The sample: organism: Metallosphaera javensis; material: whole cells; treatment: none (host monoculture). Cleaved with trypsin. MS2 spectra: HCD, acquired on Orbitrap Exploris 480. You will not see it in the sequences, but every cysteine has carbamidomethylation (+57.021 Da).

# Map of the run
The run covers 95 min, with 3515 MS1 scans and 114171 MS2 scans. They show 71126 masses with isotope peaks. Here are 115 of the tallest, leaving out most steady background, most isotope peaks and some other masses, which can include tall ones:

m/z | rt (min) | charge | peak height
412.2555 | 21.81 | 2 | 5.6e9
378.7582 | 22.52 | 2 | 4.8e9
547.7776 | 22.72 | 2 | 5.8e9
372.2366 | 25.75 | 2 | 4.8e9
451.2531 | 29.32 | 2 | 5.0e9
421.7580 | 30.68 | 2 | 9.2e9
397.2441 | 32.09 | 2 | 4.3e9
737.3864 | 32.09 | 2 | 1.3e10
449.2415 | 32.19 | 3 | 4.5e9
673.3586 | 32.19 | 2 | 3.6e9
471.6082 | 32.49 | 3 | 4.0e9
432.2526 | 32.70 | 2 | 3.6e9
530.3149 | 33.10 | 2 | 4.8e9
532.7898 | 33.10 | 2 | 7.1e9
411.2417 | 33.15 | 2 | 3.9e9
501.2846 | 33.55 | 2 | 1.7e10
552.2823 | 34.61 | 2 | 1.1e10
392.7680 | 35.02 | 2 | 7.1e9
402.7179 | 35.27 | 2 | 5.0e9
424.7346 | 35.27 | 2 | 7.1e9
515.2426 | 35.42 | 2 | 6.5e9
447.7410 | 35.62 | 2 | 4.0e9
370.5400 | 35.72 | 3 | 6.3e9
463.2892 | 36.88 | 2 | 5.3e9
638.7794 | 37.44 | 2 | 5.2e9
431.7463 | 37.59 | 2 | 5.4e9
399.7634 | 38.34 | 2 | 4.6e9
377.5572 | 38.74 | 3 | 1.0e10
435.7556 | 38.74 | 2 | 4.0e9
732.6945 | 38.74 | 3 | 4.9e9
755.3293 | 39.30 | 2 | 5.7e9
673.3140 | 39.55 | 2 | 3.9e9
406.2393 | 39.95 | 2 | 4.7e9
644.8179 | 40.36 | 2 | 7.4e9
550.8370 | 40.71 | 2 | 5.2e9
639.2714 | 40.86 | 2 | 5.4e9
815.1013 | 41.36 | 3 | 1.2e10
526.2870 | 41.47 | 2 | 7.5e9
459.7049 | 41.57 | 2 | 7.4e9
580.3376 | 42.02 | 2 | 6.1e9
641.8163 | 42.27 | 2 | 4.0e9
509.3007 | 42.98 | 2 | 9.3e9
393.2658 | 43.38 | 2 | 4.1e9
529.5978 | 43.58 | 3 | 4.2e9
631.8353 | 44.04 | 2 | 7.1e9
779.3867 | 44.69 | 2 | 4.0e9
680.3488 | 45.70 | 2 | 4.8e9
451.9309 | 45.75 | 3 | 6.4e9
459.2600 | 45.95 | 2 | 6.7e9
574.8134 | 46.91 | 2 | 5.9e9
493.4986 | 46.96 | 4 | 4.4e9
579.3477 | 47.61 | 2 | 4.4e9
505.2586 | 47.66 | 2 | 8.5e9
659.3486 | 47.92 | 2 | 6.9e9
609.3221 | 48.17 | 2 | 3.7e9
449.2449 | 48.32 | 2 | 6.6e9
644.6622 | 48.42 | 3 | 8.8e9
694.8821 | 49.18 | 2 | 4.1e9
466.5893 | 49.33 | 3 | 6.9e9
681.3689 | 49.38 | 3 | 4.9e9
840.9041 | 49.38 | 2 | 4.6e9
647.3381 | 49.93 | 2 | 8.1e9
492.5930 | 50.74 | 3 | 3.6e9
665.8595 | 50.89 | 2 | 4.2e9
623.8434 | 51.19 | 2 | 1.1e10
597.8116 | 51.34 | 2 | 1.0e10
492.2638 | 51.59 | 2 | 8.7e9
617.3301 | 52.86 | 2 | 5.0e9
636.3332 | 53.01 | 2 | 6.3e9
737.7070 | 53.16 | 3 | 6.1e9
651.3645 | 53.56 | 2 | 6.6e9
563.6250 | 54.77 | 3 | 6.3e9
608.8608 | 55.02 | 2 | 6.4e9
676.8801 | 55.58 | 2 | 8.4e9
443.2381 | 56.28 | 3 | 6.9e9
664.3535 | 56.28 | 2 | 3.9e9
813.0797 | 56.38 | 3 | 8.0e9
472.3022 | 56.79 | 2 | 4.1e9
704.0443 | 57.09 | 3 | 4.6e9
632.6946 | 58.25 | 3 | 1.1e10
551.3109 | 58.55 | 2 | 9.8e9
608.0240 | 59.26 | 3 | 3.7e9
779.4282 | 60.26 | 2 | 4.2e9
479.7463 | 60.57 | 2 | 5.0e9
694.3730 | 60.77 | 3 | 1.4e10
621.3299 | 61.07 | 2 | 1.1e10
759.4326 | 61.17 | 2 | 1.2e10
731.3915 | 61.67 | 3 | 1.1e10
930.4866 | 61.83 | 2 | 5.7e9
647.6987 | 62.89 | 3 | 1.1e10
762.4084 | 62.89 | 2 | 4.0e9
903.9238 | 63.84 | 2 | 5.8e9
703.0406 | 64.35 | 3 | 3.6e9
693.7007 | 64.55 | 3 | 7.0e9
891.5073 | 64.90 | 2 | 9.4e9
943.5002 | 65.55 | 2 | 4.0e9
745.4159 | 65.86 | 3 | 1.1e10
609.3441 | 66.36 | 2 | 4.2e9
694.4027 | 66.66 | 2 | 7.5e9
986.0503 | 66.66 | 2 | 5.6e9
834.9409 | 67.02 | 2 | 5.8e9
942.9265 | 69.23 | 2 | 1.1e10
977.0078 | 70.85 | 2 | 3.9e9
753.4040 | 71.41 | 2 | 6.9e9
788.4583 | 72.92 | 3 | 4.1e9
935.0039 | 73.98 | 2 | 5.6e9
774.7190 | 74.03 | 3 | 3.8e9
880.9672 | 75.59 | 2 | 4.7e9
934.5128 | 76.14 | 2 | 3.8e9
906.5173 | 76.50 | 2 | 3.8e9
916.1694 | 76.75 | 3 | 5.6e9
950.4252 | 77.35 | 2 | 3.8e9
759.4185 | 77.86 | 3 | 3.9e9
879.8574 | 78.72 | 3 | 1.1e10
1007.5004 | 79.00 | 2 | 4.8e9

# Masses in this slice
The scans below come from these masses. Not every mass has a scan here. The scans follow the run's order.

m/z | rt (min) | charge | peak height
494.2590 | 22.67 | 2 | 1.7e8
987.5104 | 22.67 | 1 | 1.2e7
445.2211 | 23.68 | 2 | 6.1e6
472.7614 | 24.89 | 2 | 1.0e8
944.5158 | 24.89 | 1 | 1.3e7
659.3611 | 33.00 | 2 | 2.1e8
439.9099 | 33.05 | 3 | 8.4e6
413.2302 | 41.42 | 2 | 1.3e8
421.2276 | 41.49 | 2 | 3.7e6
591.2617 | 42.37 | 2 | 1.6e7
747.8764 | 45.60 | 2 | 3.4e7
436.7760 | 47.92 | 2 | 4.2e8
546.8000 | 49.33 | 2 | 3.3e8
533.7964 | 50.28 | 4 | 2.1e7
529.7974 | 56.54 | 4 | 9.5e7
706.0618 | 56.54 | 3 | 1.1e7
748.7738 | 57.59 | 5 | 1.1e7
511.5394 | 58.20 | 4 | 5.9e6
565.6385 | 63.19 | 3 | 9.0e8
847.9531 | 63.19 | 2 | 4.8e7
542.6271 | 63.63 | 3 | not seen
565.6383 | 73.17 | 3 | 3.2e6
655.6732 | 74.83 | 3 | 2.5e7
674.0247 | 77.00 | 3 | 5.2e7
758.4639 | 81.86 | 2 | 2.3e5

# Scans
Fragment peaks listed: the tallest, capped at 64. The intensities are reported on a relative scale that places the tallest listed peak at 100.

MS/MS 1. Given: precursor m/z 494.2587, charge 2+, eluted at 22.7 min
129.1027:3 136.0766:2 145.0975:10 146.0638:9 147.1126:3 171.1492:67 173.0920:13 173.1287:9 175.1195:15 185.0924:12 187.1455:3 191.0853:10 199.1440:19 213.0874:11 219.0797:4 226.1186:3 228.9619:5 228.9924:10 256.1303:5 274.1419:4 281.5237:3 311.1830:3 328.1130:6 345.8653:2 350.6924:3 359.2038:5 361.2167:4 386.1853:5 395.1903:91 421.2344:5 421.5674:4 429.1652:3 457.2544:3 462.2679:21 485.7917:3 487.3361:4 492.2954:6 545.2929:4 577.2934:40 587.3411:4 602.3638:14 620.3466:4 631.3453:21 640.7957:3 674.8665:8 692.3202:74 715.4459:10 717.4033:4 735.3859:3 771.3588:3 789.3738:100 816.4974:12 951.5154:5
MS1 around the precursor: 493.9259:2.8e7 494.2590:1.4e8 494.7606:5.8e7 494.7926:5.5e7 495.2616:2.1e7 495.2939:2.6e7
Peak labels: 171.1492: a(2)+ | 175.1195: y(1)+ | 185.0924: internal PD-CO | 199.1440: b(2)+ | 213.0874: internal PD | 328.1130: internal PDD | 361.2167: y(3)+ | 386.1853: y(7)-H2O++ | 395.1903: y(7)++ | 462.2679: y(4)+ | 577.2934: y(5)+ | 692.3202: y(6)+ | 771.3588: y(7)-H2O+ | 789.3738: y(7)+
Best hit: VVPDDTSVR (confidence 0.98)

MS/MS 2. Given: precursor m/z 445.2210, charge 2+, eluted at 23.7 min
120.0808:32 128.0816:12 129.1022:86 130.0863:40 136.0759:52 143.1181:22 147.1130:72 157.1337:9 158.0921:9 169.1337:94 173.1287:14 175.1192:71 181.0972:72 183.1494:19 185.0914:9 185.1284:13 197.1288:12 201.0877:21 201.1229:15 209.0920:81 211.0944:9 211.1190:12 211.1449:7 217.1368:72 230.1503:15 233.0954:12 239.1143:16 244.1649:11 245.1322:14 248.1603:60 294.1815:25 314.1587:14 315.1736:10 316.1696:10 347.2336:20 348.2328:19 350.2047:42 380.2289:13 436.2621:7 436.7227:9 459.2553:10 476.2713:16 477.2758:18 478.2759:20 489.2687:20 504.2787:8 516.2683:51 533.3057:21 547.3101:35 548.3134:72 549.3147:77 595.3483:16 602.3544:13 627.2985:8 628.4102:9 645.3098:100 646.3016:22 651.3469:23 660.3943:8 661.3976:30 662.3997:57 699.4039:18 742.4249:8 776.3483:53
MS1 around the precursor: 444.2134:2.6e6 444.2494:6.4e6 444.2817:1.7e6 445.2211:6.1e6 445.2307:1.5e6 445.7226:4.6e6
Peak labels: 120.0808: imm F | 158.0921: y(1)-NH3+ | 175.1192: y(1)+ | 217.1368: a(2)+ | 245.1322: b(2)+ | 516.2683: y(4)+ | 627.2985: y(5)-H2O+ | 645.3098: y(5)+ | 776.3483: y(6)+
Best hit: LMEGFHR (confidence 0.90)

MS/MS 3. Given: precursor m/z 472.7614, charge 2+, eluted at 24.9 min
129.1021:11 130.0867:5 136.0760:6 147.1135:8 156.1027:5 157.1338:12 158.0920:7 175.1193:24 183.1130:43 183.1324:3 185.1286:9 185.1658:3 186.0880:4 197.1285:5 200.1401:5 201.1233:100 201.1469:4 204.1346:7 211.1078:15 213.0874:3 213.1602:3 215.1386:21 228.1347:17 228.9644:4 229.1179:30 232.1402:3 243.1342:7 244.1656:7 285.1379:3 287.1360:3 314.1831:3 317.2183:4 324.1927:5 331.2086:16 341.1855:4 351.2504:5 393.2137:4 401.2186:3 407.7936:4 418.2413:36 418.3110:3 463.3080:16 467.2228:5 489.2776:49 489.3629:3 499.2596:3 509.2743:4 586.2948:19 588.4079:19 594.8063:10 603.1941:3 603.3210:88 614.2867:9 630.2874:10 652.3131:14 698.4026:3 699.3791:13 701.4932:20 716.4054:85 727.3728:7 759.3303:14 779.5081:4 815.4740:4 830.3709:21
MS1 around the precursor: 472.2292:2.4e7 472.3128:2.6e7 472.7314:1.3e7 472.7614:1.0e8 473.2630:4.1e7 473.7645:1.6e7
Peak labels: 158.0920: y(1)-NH3+ | 175.1193: y(1)+ | 185.1658: internal VL-CO | 186.0880: internal NA | 200.1401: internal LN-CO | 201.1233: a(2)+ | 211.1078: b(2)-H2O+ | 213.1602: internal VL | 228.1347: internal LN | 229.1179: b(2)+ | 314.1831: y(3)-NH3+ | 324.1927: b(3)-H2O+ | 331.2086: y(3)+ | 401.2186: y(4)-NH3+ | 418.2413: y(4)+ | 489.2776: y(5)+ | 509.2743: b(5)-H2O+ | 586.2948: y(6)-NH3+ | 603.3210: y(6)+ | 699.3791: y(7)-NH3+ | 716.4054: y(7)+ | 815.4740: y(8)+
Best hit: EVLNASGVR (confidence 0.99)
Another precursor seems to contribute: IAEYYER (2+, m/z 472.23): 185.1286: b(2)+ | 467.2228: y(3)+ | 630.2874: y(4)+ | 759.3303: y(5)+ | 830.3709: y(6)+

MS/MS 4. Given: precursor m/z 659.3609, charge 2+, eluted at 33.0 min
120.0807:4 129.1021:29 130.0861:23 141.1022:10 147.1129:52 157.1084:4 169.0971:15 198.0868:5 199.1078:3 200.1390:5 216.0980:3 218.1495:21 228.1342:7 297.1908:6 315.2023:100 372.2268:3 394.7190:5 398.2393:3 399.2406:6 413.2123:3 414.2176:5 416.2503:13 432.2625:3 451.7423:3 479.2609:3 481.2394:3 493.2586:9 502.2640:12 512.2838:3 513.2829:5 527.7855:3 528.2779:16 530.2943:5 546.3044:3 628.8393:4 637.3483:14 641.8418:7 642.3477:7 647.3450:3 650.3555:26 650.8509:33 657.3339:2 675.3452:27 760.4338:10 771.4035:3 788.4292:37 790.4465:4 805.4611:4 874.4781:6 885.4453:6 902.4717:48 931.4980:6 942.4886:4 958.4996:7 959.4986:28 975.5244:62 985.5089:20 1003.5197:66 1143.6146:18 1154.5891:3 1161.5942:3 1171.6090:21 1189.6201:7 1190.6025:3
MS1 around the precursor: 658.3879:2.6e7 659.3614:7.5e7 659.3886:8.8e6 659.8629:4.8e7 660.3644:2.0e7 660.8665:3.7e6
Peak labels: 120.0807: imm F | 129.1021: y(1)-H2O+ | 130.0861: y(1)-NH3+ | 141.1022: internal PA-CO | 147.1129: y(1)+ | 169.0971: internal PA | 198.0868: internal NT-H2O | 199.1078: internal TP | 200.1390: y(2)-H2O+ | 216.0980: internal NT | 218.1495: y(2)+ | 228.1342: internal LN | 297.1908: y(3)-H2O+ | 315.2023: y(3)+ | 394.7190: b(6)++ | 398.2393: y(4)-H2O+ | 416.2503: y(4)+ | 451.7423: b(7)++ | 493.2586: b(8)-H2O++ | 502.2640: b(8)++ | 512.2838: y(5)-H2O+ | 528.2779: b(4)+ | 530.2943: y(5)+ | 650.3555: p-H2O++ | 650.8509: p-NH3++ | 657.3339: b(5)-H2O+ | 675.3452: b(5)+ | 760.4338: a(6)+ | 771.4035: b(6)-NH3+ | 788.4292: b(6)+ | 790.4465: y(7)+ | 874.4781: a(7)+ | 885.4453: b(7)-NH3+ | 902.4717: b(7)+ | 975.5244: a(8)+ | 985.5089: b(8)-H2O+ | 1003.5197: b(8)+ | 1143.6146: y(10)-H2O+ | 1154.5891: b(10)-NH3+ | 1171.6090: b(10)+
Best hit: RLEEFLNTPAK (confidence 0.99)

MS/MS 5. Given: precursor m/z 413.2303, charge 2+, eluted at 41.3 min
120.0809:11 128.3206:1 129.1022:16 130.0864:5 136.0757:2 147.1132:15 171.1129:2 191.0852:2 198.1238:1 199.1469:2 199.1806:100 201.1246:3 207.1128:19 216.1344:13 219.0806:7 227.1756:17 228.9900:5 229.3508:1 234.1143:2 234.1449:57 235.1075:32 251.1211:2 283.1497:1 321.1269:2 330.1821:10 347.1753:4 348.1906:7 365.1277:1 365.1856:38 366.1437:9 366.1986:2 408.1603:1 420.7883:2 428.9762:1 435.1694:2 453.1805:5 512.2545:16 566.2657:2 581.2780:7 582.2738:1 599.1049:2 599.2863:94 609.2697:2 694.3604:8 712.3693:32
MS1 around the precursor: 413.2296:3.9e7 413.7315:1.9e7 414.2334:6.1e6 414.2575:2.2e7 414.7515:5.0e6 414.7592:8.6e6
Peak labels: 120.0809: imm F | 129.1022: y(1)-H2O+ | 130.0864: y(1)-NH3+ | 147.1132: y(1)+ | 191.0852: internal MS-CO | 199.1806: a(2)+ | 201.1246: internal LS | 207.1128: internal SF-CO | 216.1344: y(2)-H2O+ | 219.0806: internal MS | 227.1756: b(2)+ | 234.1449: y(2)+ | 235.1075: internal SF | 330.1821: internal LSF-H2O | 347.1753: y(3)-H2O+ | 348.1906: internal LSF | 365.1856: y(3)+ | 453.1805: internal SFMS | 512.2545: y(4)+ | 581.2780: y(5)-H2O+ | 599.2863: y(5)+ | 694.3604: y(6)-H2O+ | 712.3693: y(6)+
Best hit: LLSFMSK (confidence 0.98)

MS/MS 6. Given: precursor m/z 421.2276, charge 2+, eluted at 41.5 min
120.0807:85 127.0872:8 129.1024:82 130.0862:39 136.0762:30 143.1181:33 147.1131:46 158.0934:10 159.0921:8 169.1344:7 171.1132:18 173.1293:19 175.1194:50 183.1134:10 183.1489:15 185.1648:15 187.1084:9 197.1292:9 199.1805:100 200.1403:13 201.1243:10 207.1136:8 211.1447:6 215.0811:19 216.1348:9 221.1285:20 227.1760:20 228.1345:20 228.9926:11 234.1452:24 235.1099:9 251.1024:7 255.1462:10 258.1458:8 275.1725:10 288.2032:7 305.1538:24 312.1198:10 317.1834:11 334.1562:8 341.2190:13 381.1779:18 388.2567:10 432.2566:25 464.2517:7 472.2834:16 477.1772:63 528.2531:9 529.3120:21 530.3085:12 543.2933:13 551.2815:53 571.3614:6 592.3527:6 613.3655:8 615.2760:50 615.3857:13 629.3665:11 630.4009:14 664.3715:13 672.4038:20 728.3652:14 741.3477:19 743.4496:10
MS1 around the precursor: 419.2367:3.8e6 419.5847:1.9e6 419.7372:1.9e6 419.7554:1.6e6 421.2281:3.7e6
Against scan 5, this peptide measures about 15.99 Da heavier. Shared peaks include that scan's b(2)+, y(1)+ and y(2)+. Shifted by that mass: scan 5's y(3)+ to 381.1779, y(4)+ to 528.2531, y(5)+ to 615.2760, y(6)+ to 728.3652.
Peak labels: 120.0807: imm F | 129.1024: y(1)-H2O+ | 130.0862: y(1)-NH3+ | 147.1131: y(1)+ | 199.1805: a(2)+ | 216.1348: y(2)-H2O+ | 227.1760: b(2)+ | 234.1452: y(2)+ | 317.1834: y(3)-CH4SO+ | 381.1779: y(3)+ | 464.2517: y(4)-CH4SO+ | 528.2531: y(4)+ | 551.2815: y(5)-CH4SO+ | 615.2760: y(5)+ | 664.3715: y(6)-CH4SO+ | 728.3652: y(6)+
Best hit: LLSFM[+15.9949]SK (confidence 0.98)

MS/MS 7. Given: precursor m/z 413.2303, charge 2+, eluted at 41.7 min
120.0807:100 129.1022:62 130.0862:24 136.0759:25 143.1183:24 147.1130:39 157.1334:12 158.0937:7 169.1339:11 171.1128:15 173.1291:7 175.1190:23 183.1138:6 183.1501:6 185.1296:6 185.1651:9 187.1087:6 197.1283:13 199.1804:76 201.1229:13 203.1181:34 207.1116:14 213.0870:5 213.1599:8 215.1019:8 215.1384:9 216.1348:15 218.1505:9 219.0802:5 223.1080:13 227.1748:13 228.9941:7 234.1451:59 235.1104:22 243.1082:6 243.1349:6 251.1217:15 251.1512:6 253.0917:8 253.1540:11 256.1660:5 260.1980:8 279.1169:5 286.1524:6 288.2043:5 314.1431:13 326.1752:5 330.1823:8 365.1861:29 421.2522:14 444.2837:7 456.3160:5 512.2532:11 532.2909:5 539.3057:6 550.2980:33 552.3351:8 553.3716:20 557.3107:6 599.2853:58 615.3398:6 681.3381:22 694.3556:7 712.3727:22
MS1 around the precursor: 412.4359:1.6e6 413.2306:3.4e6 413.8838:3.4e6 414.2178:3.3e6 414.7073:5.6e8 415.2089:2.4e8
Same precursor as scan 5 and at about the same time. Recurring here: that scan's b(2)+, y(1)+, y(2)+, y(3)+, y(4)+, y(5)+ and y(6)+.
Peak labels: 120.0807: imm F | 129.1022: y(1)-H2O+ | 130.0862: y(1)-NH3+ | 147.1130: y(1)+ | 173.1291: internal LS-CO | 183.1138: internal LS-H2O | 199.1804: a(2)+ | 201.1229: internal LS | 216.1348: y(2)-H2O+ | 219.0802: internal MS | 227.1748: b(2)+ | 234.1451: y(2)+ | 251.1217: internal FM-CO | 279.1169: internal FM | 365.1861: y(3)+ | 512.2532: y(4)+ | 599.2853: y(5)+ | 694.3556: y(6)-H2O+ | 712.3727: y(6)+
Best hit: LLSFMSK (confidence 0.98)

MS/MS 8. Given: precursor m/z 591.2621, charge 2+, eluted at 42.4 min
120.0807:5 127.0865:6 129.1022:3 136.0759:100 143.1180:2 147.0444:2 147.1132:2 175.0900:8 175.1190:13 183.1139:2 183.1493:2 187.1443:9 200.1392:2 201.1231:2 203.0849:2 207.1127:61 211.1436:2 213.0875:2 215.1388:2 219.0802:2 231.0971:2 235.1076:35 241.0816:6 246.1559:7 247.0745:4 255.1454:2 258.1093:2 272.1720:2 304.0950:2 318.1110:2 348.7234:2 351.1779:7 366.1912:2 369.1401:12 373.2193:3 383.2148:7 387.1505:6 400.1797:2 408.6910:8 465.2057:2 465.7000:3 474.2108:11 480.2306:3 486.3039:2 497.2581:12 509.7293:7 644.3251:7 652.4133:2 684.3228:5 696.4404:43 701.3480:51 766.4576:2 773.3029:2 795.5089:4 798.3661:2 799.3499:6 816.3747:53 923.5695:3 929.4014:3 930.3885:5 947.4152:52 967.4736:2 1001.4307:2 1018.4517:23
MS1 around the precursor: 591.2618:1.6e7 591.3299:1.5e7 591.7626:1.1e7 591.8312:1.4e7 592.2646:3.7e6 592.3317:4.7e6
Peak labels: 120.0807: imm F | 136.0759: imm Y | 175.0900: internal AM-CO | 175.1190: y(1)+ | 203.0849: internal AM | 207.1127: a(2)+ | 219.0802: internal MD-CO | 235.1076: b(2)+ | 246.1559: y(2)+ | 247.0745: internal MD | 304.0950: internal MDG | 318.1110: internal AMD | 351.1779: y(6)++ | 366.1912: y(3)-NH3+ | 383.2148: y(3)+ | 400.1797: y(7)-NH3++ | 408.6910: y(7)++ | 465.2057: y(8)-H2O++ | 465.7000: y(8)-NH3++ | 474.2108: y(8)++ | 480.2306: y(4)-NH3+ | 497.2581: y(4)+ | 509.7293: y(9)++ | 644.3251: y(5)+ | 684.3228: y(6)-NH3+ | 701.3480: y(6)+ | 798.3661: y(7)-H2O+ | 799.3499: y(7)-NH3+ | 816.3747: y(7)+ | 929.4014: y(8)-H2O+ | 930.3885: y(8)-NH3+ | 947.4152: y(8)+ | 1001.4307: y(9)-NH3+ | 1018.4517: y(9)+
Best hit: YAMDGFNHAR (confidence 0.99)

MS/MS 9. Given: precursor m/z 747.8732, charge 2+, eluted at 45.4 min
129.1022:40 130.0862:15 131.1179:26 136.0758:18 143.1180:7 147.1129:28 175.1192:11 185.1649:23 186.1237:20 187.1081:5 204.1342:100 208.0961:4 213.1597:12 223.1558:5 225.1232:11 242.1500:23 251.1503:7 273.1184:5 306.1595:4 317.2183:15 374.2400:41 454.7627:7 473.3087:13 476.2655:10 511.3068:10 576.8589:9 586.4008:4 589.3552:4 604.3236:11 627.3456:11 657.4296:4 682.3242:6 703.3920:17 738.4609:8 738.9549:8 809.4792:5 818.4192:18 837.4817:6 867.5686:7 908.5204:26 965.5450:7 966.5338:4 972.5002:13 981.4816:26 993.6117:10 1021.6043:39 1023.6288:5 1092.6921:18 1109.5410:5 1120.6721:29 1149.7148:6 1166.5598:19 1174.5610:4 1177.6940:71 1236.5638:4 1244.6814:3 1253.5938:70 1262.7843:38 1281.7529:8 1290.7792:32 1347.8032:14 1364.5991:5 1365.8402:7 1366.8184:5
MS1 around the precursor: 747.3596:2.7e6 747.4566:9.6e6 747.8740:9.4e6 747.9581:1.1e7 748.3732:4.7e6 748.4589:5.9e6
Peak labels: 136.0758: imm Y | 175.1192: y(1)+ | 225.1232: b(2)-NH3+ | 242.1500: b(2)+ | 273.1184: internal QSG | 306.1595: y(2)+ | 476.2655: y(4)+ | 604.3236: y(5)+ | 682.3242: y(12)-H2O++ | 703.3920: y(6)+ | 818.4192: y(7)+ | 981.4816: y(8)+ | 1109.5410: y(9)+ | 1166.5598: y(10)+ | 1236.5638: y(11)-NH3+ | 1253.5938: y(11)+
Best hit: LQSGQYDVQGLMR (confidence 0.99)

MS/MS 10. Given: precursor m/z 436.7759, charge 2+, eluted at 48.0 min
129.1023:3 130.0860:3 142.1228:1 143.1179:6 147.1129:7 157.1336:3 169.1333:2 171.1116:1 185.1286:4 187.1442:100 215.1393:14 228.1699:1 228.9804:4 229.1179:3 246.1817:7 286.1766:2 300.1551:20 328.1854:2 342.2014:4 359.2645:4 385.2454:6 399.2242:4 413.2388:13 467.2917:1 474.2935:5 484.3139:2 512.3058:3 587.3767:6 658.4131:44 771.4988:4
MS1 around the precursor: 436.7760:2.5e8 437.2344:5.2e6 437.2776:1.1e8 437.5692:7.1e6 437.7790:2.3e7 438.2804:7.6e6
Peak labels: 129.1023: y(1)-H2O+ | 130.0860: y(1)-NH3+ | 147.1129: y(1)+ | 157.1336: internal LA-CO | 185.1286: internal LA | 187.1442: a(2)+ | 215.1393: b(2)+ | 228.1699: y(2)-H2O+ | 229.1179: internal LD | 246.1817: y(2)+ | 286.1766: b(3)+ | 300.1551: internal ALD | 328.1854: internal DIV | 342.2014: internal LDI | 359.2645: y(3)+ | 413.2388: internal LALD | 474.2935: y(4)+ | 587.3767: y(5)+ | 658.4131: y(6)+ | 771.4988: y(7)+
Best hit: TLALDIVK (confidence 0.99)

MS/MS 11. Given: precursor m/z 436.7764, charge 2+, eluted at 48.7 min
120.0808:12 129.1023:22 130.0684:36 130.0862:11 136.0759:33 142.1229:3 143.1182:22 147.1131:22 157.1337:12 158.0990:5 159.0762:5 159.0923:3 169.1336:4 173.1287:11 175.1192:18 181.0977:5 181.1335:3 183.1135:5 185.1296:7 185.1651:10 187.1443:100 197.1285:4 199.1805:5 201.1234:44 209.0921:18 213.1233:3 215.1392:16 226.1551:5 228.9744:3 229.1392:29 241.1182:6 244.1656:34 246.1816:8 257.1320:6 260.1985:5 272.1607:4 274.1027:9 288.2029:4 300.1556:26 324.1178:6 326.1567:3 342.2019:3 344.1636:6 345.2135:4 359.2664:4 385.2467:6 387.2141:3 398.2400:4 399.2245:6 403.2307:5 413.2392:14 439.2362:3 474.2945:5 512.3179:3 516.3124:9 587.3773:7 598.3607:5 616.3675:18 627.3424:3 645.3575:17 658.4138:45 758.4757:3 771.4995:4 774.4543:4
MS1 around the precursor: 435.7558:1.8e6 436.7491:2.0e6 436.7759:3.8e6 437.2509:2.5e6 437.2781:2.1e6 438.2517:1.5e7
The same precursor as scan 10. Shared peaks include that scan's b(2)+, y(1)+, y(2)+, y(3)+, y(4)+, y(5)+, y(6)+ and y(7)+.
Peak labels: 129.1023: y(1)-H2O+ | 130.0862: y(1)-NH3+ | 147.1131: y(1)+ | 187.1443: a(2)+ | 197.1285: b(2)-H2O+ | 215.1392: b(2)+ | 229.1392: y(4)-NH3++ | 246.1816: y(2)+ | 300.1556: internal ALD | 342.2019: internal LDI | 359.2664: y(3)+ | 413.2392: internal LALD | 474.2945: y(4)+ | 587.3773: y(5)+ | 658.4138: y(6)+ | 771.4995: y(7)+
Best hit: TLALDIVK (confidence 0.99)

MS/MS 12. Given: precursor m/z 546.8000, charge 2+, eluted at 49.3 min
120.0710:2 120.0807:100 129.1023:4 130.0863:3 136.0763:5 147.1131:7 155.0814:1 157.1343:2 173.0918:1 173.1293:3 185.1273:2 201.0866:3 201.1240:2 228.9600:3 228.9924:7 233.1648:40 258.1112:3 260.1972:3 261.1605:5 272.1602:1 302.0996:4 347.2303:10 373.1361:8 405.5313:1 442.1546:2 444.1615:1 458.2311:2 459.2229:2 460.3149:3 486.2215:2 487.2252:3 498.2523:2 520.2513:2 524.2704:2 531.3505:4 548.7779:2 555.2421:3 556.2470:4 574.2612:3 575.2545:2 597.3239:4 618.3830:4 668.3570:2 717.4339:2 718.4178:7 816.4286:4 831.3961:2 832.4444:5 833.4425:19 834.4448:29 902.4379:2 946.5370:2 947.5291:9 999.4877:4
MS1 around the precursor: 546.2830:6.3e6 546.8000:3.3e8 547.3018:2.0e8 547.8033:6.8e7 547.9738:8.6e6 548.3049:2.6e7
Peak labels: 120.0807: imm F | 129.1023: y(1)-H2O+ | 130.0863: y(1)-NH3+ | 147.1131: y(1)+ | 157.1343: internal AI-CO | 173.0918: internal EA-CO | 173.1293: internal IS-CO | 185.1273: internal AI | 201.0866: internal EA | 201.1240: internal IS | 233.1648: a(2)+ | 258.1112: internal GEA | 260.1972: y(2)+ | 261.1605: b(2)+ | 272.1602: internal AIS | 302.0996: internal DGE | 347.2303: y(3)+ | 373.1361: internal DGEA | 460.3149: y(4)+ | 531.3505: y(5)+ | 832.4444: y(8)+
Best hit: FLDGEAISIK (confidence 0.99)

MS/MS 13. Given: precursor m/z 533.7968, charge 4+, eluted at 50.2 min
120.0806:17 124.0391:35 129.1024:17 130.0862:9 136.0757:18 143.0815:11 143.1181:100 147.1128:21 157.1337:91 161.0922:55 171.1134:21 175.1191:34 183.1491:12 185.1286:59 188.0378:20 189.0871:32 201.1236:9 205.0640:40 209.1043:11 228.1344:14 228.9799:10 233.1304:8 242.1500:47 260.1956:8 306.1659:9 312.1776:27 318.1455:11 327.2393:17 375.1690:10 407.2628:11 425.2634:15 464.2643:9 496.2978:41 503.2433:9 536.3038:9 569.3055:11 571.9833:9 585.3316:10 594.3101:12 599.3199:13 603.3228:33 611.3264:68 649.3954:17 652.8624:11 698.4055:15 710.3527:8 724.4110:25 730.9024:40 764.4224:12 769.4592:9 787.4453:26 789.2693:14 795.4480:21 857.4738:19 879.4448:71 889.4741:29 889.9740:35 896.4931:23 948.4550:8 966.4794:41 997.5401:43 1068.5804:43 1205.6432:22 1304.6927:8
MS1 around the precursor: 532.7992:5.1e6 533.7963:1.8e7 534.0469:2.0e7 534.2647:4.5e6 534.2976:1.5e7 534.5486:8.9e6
Peak labels: 143.1181: internal GI-CO | 157.1337: a(2)+ | 171.1134: internal GI | 175.1191: y(1)+ | 185.1286: b(2)+ | 205.0640: internal GM[+15.9949] | 209.1043: internal HA | 228.1344: internal GIG | 242.1500: b(3)+ | 306.1659: y(5)++ | 312.1776: y(2)+ | 318.1455: internal IGM[+15.9949] | 375.1690: internal GIGM[+15.9949] | 425.2634: y(3)+ | 496.2978: y(4)+ | 603.3228: y(11)++ | 611.3264: y(5)+ | 652.8624: y(12)++ | 724.4110: y(6)+ | 730.9024: y(14)++ | 787.4453: y(15)++ | 795.4480: y(7)+ | 857.4738: y(17)-CH4SO++ | 889.4741: y(17)++ | 889.9740: y(17)++ isotope | 896.4931: y(8)+ | 997.5401: y(9)+ | 1068.5804: y(10)+ | 1205.6432: y(11)+
Best hit: LAGIGM[+15.9949]IGVVHATTAIDAIHR (confidence 0.99)

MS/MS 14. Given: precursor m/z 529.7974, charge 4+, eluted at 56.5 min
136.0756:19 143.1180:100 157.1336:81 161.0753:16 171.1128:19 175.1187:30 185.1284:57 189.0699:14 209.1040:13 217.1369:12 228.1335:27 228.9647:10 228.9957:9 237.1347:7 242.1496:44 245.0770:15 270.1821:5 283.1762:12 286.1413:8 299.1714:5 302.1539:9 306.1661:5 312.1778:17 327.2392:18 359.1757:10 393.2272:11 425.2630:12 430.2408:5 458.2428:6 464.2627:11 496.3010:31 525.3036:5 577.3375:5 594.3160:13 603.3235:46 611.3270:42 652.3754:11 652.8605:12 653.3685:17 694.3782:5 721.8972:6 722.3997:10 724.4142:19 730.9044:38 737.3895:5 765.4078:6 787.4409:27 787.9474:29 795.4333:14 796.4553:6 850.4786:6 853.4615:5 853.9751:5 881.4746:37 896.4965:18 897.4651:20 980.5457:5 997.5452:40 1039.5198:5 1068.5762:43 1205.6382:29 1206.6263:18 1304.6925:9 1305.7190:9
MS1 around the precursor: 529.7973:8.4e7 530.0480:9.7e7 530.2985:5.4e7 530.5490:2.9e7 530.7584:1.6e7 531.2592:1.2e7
Relative to scan 13, this peptide measures about 16.00 Da lighter. The peaks in common include that scan's y(8)+, y(9)+, y(10)+, y(11)+, y(11)++, y(12)++, y(14)++ and y(15)++. Moved by the same mass, divided by the ion's charge: that scan's y(17)++ to 881.4746.
Peak labels: 143.1180: internal GI-CO | 157.1336: a(2)+ | 161.0753: internal GM-CO | 171.1128: internal GI | 175.1187: y(1)+ | 185.1284: b(2)+ | 189.0699: internal GM | 209.1040: internal HA | 228.1335: internal GIG | 237.1347: internal VH | 242.1496: b(3)+ | 270.1821: internal IGV | 299.1714: internal AGIG | 302.1539: internal IGM | 306.1661: y(5)++ | 312.1778: y(2)+ | 359.1757: internal GIGM | 393.2272: internal GVVH | 425.2630: y(3)+ | 496.3010: y(4)+ | 525.3036: y(15)+++ | 594.3160: y(11)-H2O++ | 603.3235: y(11)++ | 611.3270: y(5)+ | 652.8605: y(12)++ | 721.8972: y(14)-H2O++ | 722.3997: y(14)-NH3++ | 724.4142: y(6)+ | 730.9044: y(14)++ | 787.4409: y(15)++ | 787.9474: y(15)++ isotope | 795.4333: y(7)+ | 881.4746: y(17)++ | 896.4965: y(8)+ | 997.5452: y(9)+ | 1068.5762: y(10)+ | 1205.6382: y(11)+ | 1304.6925: y(12)+
Best hit: LAGIGMIGVVHATTAIDAIHR (confidence 0.99)

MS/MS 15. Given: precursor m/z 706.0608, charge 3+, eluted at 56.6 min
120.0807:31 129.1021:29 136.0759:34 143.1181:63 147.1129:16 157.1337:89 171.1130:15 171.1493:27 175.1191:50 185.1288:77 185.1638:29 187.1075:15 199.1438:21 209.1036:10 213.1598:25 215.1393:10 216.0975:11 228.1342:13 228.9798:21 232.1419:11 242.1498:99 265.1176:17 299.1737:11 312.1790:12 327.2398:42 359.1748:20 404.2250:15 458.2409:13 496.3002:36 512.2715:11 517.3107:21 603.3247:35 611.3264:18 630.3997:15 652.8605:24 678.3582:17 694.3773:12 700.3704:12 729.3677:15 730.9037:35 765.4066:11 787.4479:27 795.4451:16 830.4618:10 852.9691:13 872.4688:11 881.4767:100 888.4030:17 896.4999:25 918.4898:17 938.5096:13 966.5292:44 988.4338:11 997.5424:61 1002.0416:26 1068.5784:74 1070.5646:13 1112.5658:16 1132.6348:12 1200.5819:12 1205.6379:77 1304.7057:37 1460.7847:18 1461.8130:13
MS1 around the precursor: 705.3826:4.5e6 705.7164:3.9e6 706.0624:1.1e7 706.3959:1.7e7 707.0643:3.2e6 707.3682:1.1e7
Same neutral mass as scan 14, in a different charge state and at about the same time. Shared peaks include that scan's y(10)+, y(11)+, y(11)++, y(12)+, y(12)++, y(14)++, y(15)++ and y(17)++.
Peak labels: 143.1181: internal GI-CO | 157.1337: a(2)+ | 171.1130: internal GI | 171.1493: internal VV-CO | 175.1191: y(1)+ | 185.1288: b(2)+ | 199.1438: internal VV | 209.1036: internal HA | 228.1342: internal GIG | 242.1498: b(3)+ | 299.1737: internal AGIG | 312.1790: y(2)+ | 359.1748: internal GIGM | 496.3002: y(4)+ | 603.3247: y(11)++ | 611.3264: y(5)+ | 652.8605: y(12)++ | 730.9037: y(14)++ | 787.4479: y(15)++ | 795.4451: y(7)+ | 852.9691: y(16)++ | 872.4688: y(17)-H2O++ | 881.4767: y(17)++ | 896.4999: y(8)+ | 966.5292: y(19)++ | 997.5424: y(9)+ | 1002.0416: y(20)++ | 1068.5784: y(10)+ | 1205.6379: y(11)+ | 1304.7057: y(12)+ | 1460.7847: y(14)+
Best hit: LAGIGMIGVVHATTAIDAIHR (confidence 0.99)

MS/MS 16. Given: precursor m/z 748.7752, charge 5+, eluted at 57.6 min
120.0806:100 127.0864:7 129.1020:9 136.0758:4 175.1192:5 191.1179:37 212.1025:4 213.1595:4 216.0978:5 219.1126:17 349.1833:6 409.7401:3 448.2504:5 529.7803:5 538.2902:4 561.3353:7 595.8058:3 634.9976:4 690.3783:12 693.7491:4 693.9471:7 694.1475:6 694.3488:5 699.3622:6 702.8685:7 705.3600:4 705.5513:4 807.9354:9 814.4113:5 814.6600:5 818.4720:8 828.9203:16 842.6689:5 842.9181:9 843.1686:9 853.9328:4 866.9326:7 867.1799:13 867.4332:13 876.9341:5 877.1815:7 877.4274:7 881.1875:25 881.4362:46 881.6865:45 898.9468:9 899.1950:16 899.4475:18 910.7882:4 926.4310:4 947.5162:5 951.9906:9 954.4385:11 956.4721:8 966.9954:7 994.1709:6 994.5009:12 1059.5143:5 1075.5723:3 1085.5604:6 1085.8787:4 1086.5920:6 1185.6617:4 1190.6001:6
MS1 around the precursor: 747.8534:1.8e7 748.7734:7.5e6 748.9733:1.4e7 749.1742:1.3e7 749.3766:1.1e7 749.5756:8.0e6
Peak labels: -
Best hit: unidentified

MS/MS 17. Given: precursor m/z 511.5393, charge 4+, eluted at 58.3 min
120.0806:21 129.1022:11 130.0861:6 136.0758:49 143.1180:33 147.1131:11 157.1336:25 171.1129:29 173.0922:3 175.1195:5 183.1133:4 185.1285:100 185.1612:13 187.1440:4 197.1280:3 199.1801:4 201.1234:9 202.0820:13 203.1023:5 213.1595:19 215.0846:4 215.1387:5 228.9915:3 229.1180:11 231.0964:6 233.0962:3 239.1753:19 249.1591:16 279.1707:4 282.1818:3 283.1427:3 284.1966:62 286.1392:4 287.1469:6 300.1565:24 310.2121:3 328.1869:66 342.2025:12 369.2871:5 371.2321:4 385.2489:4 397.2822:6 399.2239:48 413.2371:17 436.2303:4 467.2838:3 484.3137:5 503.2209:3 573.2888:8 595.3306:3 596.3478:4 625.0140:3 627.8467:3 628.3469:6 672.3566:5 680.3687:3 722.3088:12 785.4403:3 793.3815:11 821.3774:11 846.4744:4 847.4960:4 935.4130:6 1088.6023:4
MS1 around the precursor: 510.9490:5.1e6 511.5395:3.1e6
Peak labels: 120.0806: imm F | 136.0758: imm Y | 143.1180: a(2)+ | 171.1129: b(2)+ | 175.1195: y(1)+ | 284.1966: internal LGI | 287.1469: y(4)++ | 300.1565: internal VAE | 342.2025: internal ELV | 413.2371: internal VAEI | 436.2303: y(3)+ | 573.2888: y(4)+ | 625.0140: y(16)+++ | 627.8467: y(11)++ | 672.3566: y(5)+ | 785.4403: y(6)+ | 846.4744: b(8)+
Best hit: AVAEIYK[+14.0157]GLGIELVHNFR (confidence 0.25); or AVAE[+14.0157]IYKGLGIELVHNFR (confidence 0.10); or something unlisted (confidence 0.65)
Positional isomers that this scan does not fully resolve.

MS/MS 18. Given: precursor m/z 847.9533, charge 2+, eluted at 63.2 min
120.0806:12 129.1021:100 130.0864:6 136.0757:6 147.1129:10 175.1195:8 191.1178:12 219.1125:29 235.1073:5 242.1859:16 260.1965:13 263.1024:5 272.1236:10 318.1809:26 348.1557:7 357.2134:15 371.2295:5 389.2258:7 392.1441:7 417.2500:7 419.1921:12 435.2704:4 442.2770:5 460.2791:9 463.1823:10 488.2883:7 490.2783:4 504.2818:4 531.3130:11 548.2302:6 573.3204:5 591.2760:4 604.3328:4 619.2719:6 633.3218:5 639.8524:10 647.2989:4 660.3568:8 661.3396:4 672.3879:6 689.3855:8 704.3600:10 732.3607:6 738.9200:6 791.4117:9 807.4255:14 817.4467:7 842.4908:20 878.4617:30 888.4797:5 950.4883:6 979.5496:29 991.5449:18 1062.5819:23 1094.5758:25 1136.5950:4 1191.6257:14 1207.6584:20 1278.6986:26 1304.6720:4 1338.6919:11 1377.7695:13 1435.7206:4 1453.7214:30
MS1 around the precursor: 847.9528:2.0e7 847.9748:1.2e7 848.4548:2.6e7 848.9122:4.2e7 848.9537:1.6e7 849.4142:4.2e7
Peak labels: 120.0806: imm F | 129.1021: y(1)-H2O+ | 130.0864: y(1)-NH3+ | 147.1129: y(1)+ | 242.1859: b(2)+ | 260.1965: y(2)+ | 272.1236: internal EAA | 348.1557: internal FEA | 357.2134: b(3)+ | 371.2295: y(3)-H2O+ | 392.1441: internal DFE | 419.1921: internal AFEA | 460.2791: y(4)+ | 463.1823: internal DFEA | 504.2818: b(4)+ | 531.3130: y(5)+ | 633.3218: b(5)+ | 660.3568: y(6)+ | 661.3396: y(12)-NH3++ | 704.3600: b(6)+ | 791.4117: y(14)++ | 807.4255: y(7)+ | 817.4467: b(7)+ | 878.4617: y(8)+ | 888.4797: b(8)+ | 991.5449: y(9)+ | 1062.5819: y(10)+ | 1191.6257: y(11)+ | 1338.6919: y(12)+ | 1435.7206: b(13)+ | 1453.7214: y(13)+
Best hit: LKDFEAIAFEAAELK (confidence 0.99)
Another precursor seems to contribute: AFVVALDHGLVMGPLR (2+, m/z 847.97): 175.1195: y(1)+ | 219.1125: b(2)+ | 318.1809: b(3)+ | 417.2500: b(4)+ | 442.2770: y(4)+ | 488.2883: b(5)+ | 573.3204: y(5)+ | 672.3879: y(6)+ | 842.4908: y(8)+ | 979.5496: y(9)+ | 1094.5758: y(10)+ | 1207.6584: y(11)+ | 1278.6986: y(12)+ | 1377.7695: y(13)+

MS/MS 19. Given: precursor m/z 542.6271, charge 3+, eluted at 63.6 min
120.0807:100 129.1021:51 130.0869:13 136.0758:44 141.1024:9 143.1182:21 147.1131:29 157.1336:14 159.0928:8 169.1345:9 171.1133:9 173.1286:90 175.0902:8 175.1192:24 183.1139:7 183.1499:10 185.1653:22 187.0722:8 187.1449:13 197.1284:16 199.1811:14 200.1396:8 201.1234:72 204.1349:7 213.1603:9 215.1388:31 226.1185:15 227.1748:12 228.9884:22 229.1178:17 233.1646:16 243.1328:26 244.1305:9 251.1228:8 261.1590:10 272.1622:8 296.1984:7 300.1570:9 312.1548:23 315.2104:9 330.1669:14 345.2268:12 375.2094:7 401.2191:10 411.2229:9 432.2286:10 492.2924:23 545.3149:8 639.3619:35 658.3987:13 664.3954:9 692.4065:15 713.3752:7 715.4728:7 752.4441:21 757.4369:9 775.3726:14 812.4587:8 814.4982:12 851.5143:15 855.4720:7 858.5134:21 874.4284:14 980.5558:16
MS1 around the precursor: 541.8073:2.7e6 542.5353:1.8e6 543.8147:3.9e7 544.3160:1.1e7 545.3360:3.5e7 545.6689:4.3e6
Peak labels: 120.0807: imm F | 173.1286: a(2)+ | 175.1192: y(1)+ | 183.1139: b(2)-H2O+ | 201.1234: b(2)+ | 272.1622: b(3)+ | 345.2268: y(3)+ | 492.2924: y(4)+ | 639.3619: y(5)+ | 713.3752: y(12)++ | 752.4441: y(6)+ | 775.3726: b(7)+ | 851.5143: y(7)+ | 874.4284: b(8)+ | 980.5558: y(8)+
Best hit: SLAMDKQ[+0.9840]VIFFGLR (confidence 0.99)

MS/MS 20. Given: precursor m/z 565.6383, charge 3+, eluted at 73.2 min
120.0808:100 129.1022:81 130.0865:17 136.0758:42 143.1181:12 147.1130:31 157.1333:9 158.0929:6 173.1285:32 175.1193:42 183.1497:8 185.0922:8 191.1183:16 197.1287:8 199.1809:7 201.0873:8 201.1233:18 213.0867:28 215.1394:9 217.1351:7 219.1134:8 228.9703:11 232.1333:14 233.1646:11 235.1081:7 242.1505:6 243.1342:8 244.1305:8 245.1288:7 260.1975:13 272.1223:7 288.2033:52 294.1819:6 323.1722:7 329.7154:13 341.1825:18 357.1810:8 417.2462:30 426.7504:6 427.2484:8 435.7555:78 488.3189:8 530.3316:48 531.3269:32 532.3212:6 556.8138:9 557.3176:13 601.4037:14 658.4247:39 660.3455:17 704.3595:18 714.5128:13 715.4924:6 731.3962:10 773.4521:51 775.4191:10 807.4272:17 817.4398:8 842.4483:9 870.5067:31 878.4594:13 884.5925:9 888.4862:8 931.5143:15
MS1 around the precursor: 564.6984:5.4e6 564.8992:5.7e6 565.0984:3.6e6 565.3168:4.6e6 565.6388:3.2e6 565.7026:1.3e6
Same neutral mass as scan 18, at another charge, but 10 min later. Recurring here: scan 18's b(6)+, b(7)+, b(8)+, y(1)+, y(2)+, y(6)+, y(7)+ and y(8)+.
Peak labels: 120.0808: imm F | 129.1022: y(1)-H2O+ | 130.0865: y(1)-NH3+ | 147.1130: y(1)+ | 244.1305: b(4)-NH3++ | 260.1975: y(2)+ | 272.1223: internal EAA | 660.3455: y(6)+ | 704.3595: b(6)+ | 807.4272: y(7)+ | 817.4398: b(7)+ | 878.4594: y(8)+ | 888.4862: b(8)+
Best hit: LKDFEAIAFEAAELK (confidence 0.90)

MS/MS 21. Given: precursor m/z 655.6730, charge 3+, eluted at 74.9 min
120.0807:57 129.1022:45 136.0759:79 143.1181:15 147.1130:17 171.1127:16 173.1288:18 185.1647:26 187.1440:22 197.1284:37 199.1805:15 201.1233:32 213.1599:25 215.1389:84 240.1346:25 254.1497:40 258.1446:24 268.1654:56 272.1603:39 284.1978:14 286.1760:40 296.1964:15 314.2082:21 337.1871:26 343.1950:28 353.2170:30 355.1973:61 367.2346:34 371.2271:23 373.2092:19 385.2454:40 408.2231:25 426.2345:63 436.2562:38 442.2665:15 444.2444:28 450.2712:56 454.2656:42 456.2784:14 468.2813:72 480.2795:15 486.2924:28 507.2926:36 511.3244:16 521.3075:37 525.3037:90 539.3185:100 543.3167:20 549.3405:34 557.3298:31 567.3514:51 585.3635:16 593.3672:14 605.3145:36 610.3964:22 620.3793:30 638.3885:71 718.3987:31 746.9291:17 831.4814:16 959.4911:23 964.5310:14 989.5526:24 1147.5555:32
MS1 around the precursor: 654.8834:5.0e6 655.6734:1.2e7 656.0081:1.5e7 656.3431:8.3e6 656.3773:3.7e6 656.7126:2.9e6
Peak labels: 120.0807: imm F | 129.1022: y(1)-H2O+ | 147.1130: y(1)+ | 215.1389: a(2)+ | 371.2271: y(3)-H2O+ | 605.3145: y(5)+ | 718.3987: y(6)+ | 831.4814: y(7)+ | 989.5526: y(9)+
Best hit: EIDDFEKVSALLSEELK (confidence 0.90)

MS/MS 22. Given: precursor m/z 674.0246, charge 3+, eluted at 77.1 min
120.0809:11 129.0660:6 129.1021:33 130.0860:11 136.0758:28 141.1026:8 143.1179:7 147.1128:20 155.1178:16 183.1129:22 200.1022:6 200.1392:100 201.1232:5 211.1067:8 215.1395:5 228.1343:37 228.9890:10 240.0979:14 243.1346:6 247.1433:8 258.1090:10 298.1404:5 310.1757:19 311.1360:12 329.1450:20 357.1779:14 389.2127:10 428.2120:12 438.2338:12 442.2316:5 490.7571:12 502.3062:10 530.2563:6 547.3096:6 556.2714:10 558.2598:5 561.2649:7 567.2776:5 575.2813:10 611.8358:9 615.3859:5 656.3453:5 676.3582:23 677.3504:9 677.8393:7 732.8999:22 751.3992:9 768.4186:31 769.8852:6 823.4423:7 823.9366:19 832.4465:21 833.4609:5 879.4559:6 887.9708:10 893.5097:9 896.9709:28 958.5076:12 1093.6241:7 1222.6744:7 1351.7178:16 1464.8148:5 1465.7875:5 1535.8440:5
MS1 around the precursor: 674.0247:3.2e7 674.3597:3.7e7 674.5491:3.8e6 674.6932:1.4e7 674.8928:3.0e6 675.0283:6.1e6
Peak labels: 129.0660: internal GA | 129.1021: y(1)-H2O+ | 130.0860: y(1)-NH3+ | 136.0758: imm Y | 147.1128: y(1)+ | 200.1022: internal QA | 200.1392: a(2)+ | 211.1067: b(2)-NH3+ | 215.1395: internal TI | 228.1343: b(2)+ | 240.0979: internal EQ-H2O | 243.1346: internal LE | 258.1090: internal EQ | 310.1757: y(2)+ | 311.1360: internal EQA-H2O | 329.1450: internal EQA | 357.1779: b(3)+ | 438.2338: y(4)+ | 442.2316: internal LEQA | 547.3096: y(10)++ | 556.2714: b(5)+ | 567.2776: y(5)+ | 611.8358: y(11)++ | 676.3582: y(12)++ | 732.8999: y(13)++ | 751.3992: y(7)+ | 768.4186: y(14)++ | 823.4423: y(15)-H2O++ | 823.9366: y(15)-NH3++ | 832.4465: y(15)++ | 887.9708: y(16)-H2O++ | 896.9709: y(16)++ | 1093.6241: y(10)+ | 1222.6744: y(11)+ | 1351.7178: y(12)+ | 1535.8440: y(14)+
Best hit: NLEQAIEETIKALEGAYK (confidence 0.99)

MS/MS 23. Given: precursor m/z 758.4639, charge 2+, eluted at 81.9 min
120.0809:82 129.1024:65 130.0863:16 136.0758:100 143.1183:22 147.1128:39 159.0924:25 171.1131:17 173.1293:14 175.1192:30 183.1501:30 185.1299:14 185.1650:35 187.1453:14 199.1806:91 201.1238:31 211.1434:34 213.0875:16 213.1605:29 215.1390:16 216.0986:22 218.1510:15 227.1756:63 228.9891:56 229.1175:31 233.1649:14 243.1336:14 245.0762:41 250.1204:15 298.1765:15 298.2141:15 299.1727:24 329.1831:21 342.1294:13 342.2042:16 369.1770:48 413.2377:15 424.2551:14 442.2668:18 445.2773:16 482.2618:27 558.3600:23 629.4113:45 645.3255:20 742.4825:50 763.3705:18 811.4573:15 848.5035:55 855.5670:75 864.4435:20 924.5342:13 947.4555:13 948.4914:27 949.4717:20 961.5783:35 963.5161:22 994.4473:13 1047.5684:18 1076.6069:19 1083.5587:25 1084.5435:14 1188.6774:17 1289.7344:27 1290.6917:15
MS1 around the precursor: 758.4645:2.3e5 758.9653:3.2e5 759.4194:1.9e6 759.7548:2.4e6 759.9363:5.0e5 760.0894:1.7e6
Peak labels: 120.0809: imm F | 129.1024: y(1)-H2O+ | 130.0863: y(1)-NH3+ | 147.1128: y(1)+ | 199.1806: a(2)+ | 201.1238: y(2)-NH3+ | 216.0986: internal TGG | 218.1510: y(2)+ | 227.1756: b(2)+ | 298.2141: internal LIA | 329.1831: internal LTGG | 424.2551: b(5)-H2O+ | 442.2668: b(5)+ | 848.5035: y(8)+ | 961.5783: y(9)+ | 1188.6774: y(12)+ | 1289.7344: y(13)+
Best hit: ILTGGLIAELFAVAK (confidence 0.99)
Another precursor seems to contribute: NYKEDLSVEETILLALNALK (3+, m/z 759.42): 445.2773: y(4)+ | 558.3600: y(5)+ | 742.4825: y(7)+ | 855.5670: y(8)+

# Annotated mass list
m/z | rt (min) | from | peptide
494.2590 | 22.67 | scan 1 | VVPDDTSVR
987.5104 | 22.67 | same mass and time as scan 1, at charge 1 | VVPDDTSVR
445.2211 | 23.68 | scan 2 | LMEGFHR
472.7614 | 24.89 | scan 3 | EVLNASGVR
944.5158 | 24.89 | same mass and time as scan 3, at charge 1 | EVLNASGVR
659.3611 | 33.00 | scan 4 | RLEEFLNTPAK
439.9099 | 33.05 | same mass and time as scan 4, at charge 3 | RLEEFLNTPAK
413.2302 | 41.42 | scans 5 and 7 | LLSFMSK
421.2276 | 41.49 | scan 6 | LLSFM[+15.9949]SK
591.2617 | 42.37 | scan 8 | YAMDGFNHAR
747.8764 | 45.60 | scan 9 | LQSGQYDVQGLMR
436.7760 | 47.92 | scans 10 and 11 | TLALDIVK
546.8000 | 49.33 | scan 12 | FLDGEAISIK
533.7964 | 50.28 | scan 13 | LAGIGM[+15.9949]IGVVHATTAIDAIHR
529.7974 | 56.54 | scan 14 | LAGIGMIGVVHATTAIDAIHR
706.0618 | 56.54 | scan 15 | LAGIGMIGVVHATTAIDAIHR
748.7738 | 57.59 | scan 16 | unknown
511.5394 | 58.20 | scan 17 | AVAEIYK[+14.0157]GLGIELVHNFR (only a guess)
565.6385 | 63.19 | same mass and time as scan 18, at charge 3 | LKDFEAIAFEAAELK
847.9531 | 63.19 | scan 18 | LKDFEAIAFEAAELK
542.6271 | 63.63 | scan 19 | SLAMDKQ[+0.9840]VIFFGLR
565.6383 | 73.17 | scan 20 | LKDFEAIAFEAAELK
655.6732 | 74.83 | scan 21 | EIDDFEKVSALLSEELK
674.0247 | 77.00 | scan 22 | NLEQAIEETIKALEGAYK
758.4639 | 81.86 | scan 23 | ILTGGLIAELFAVAK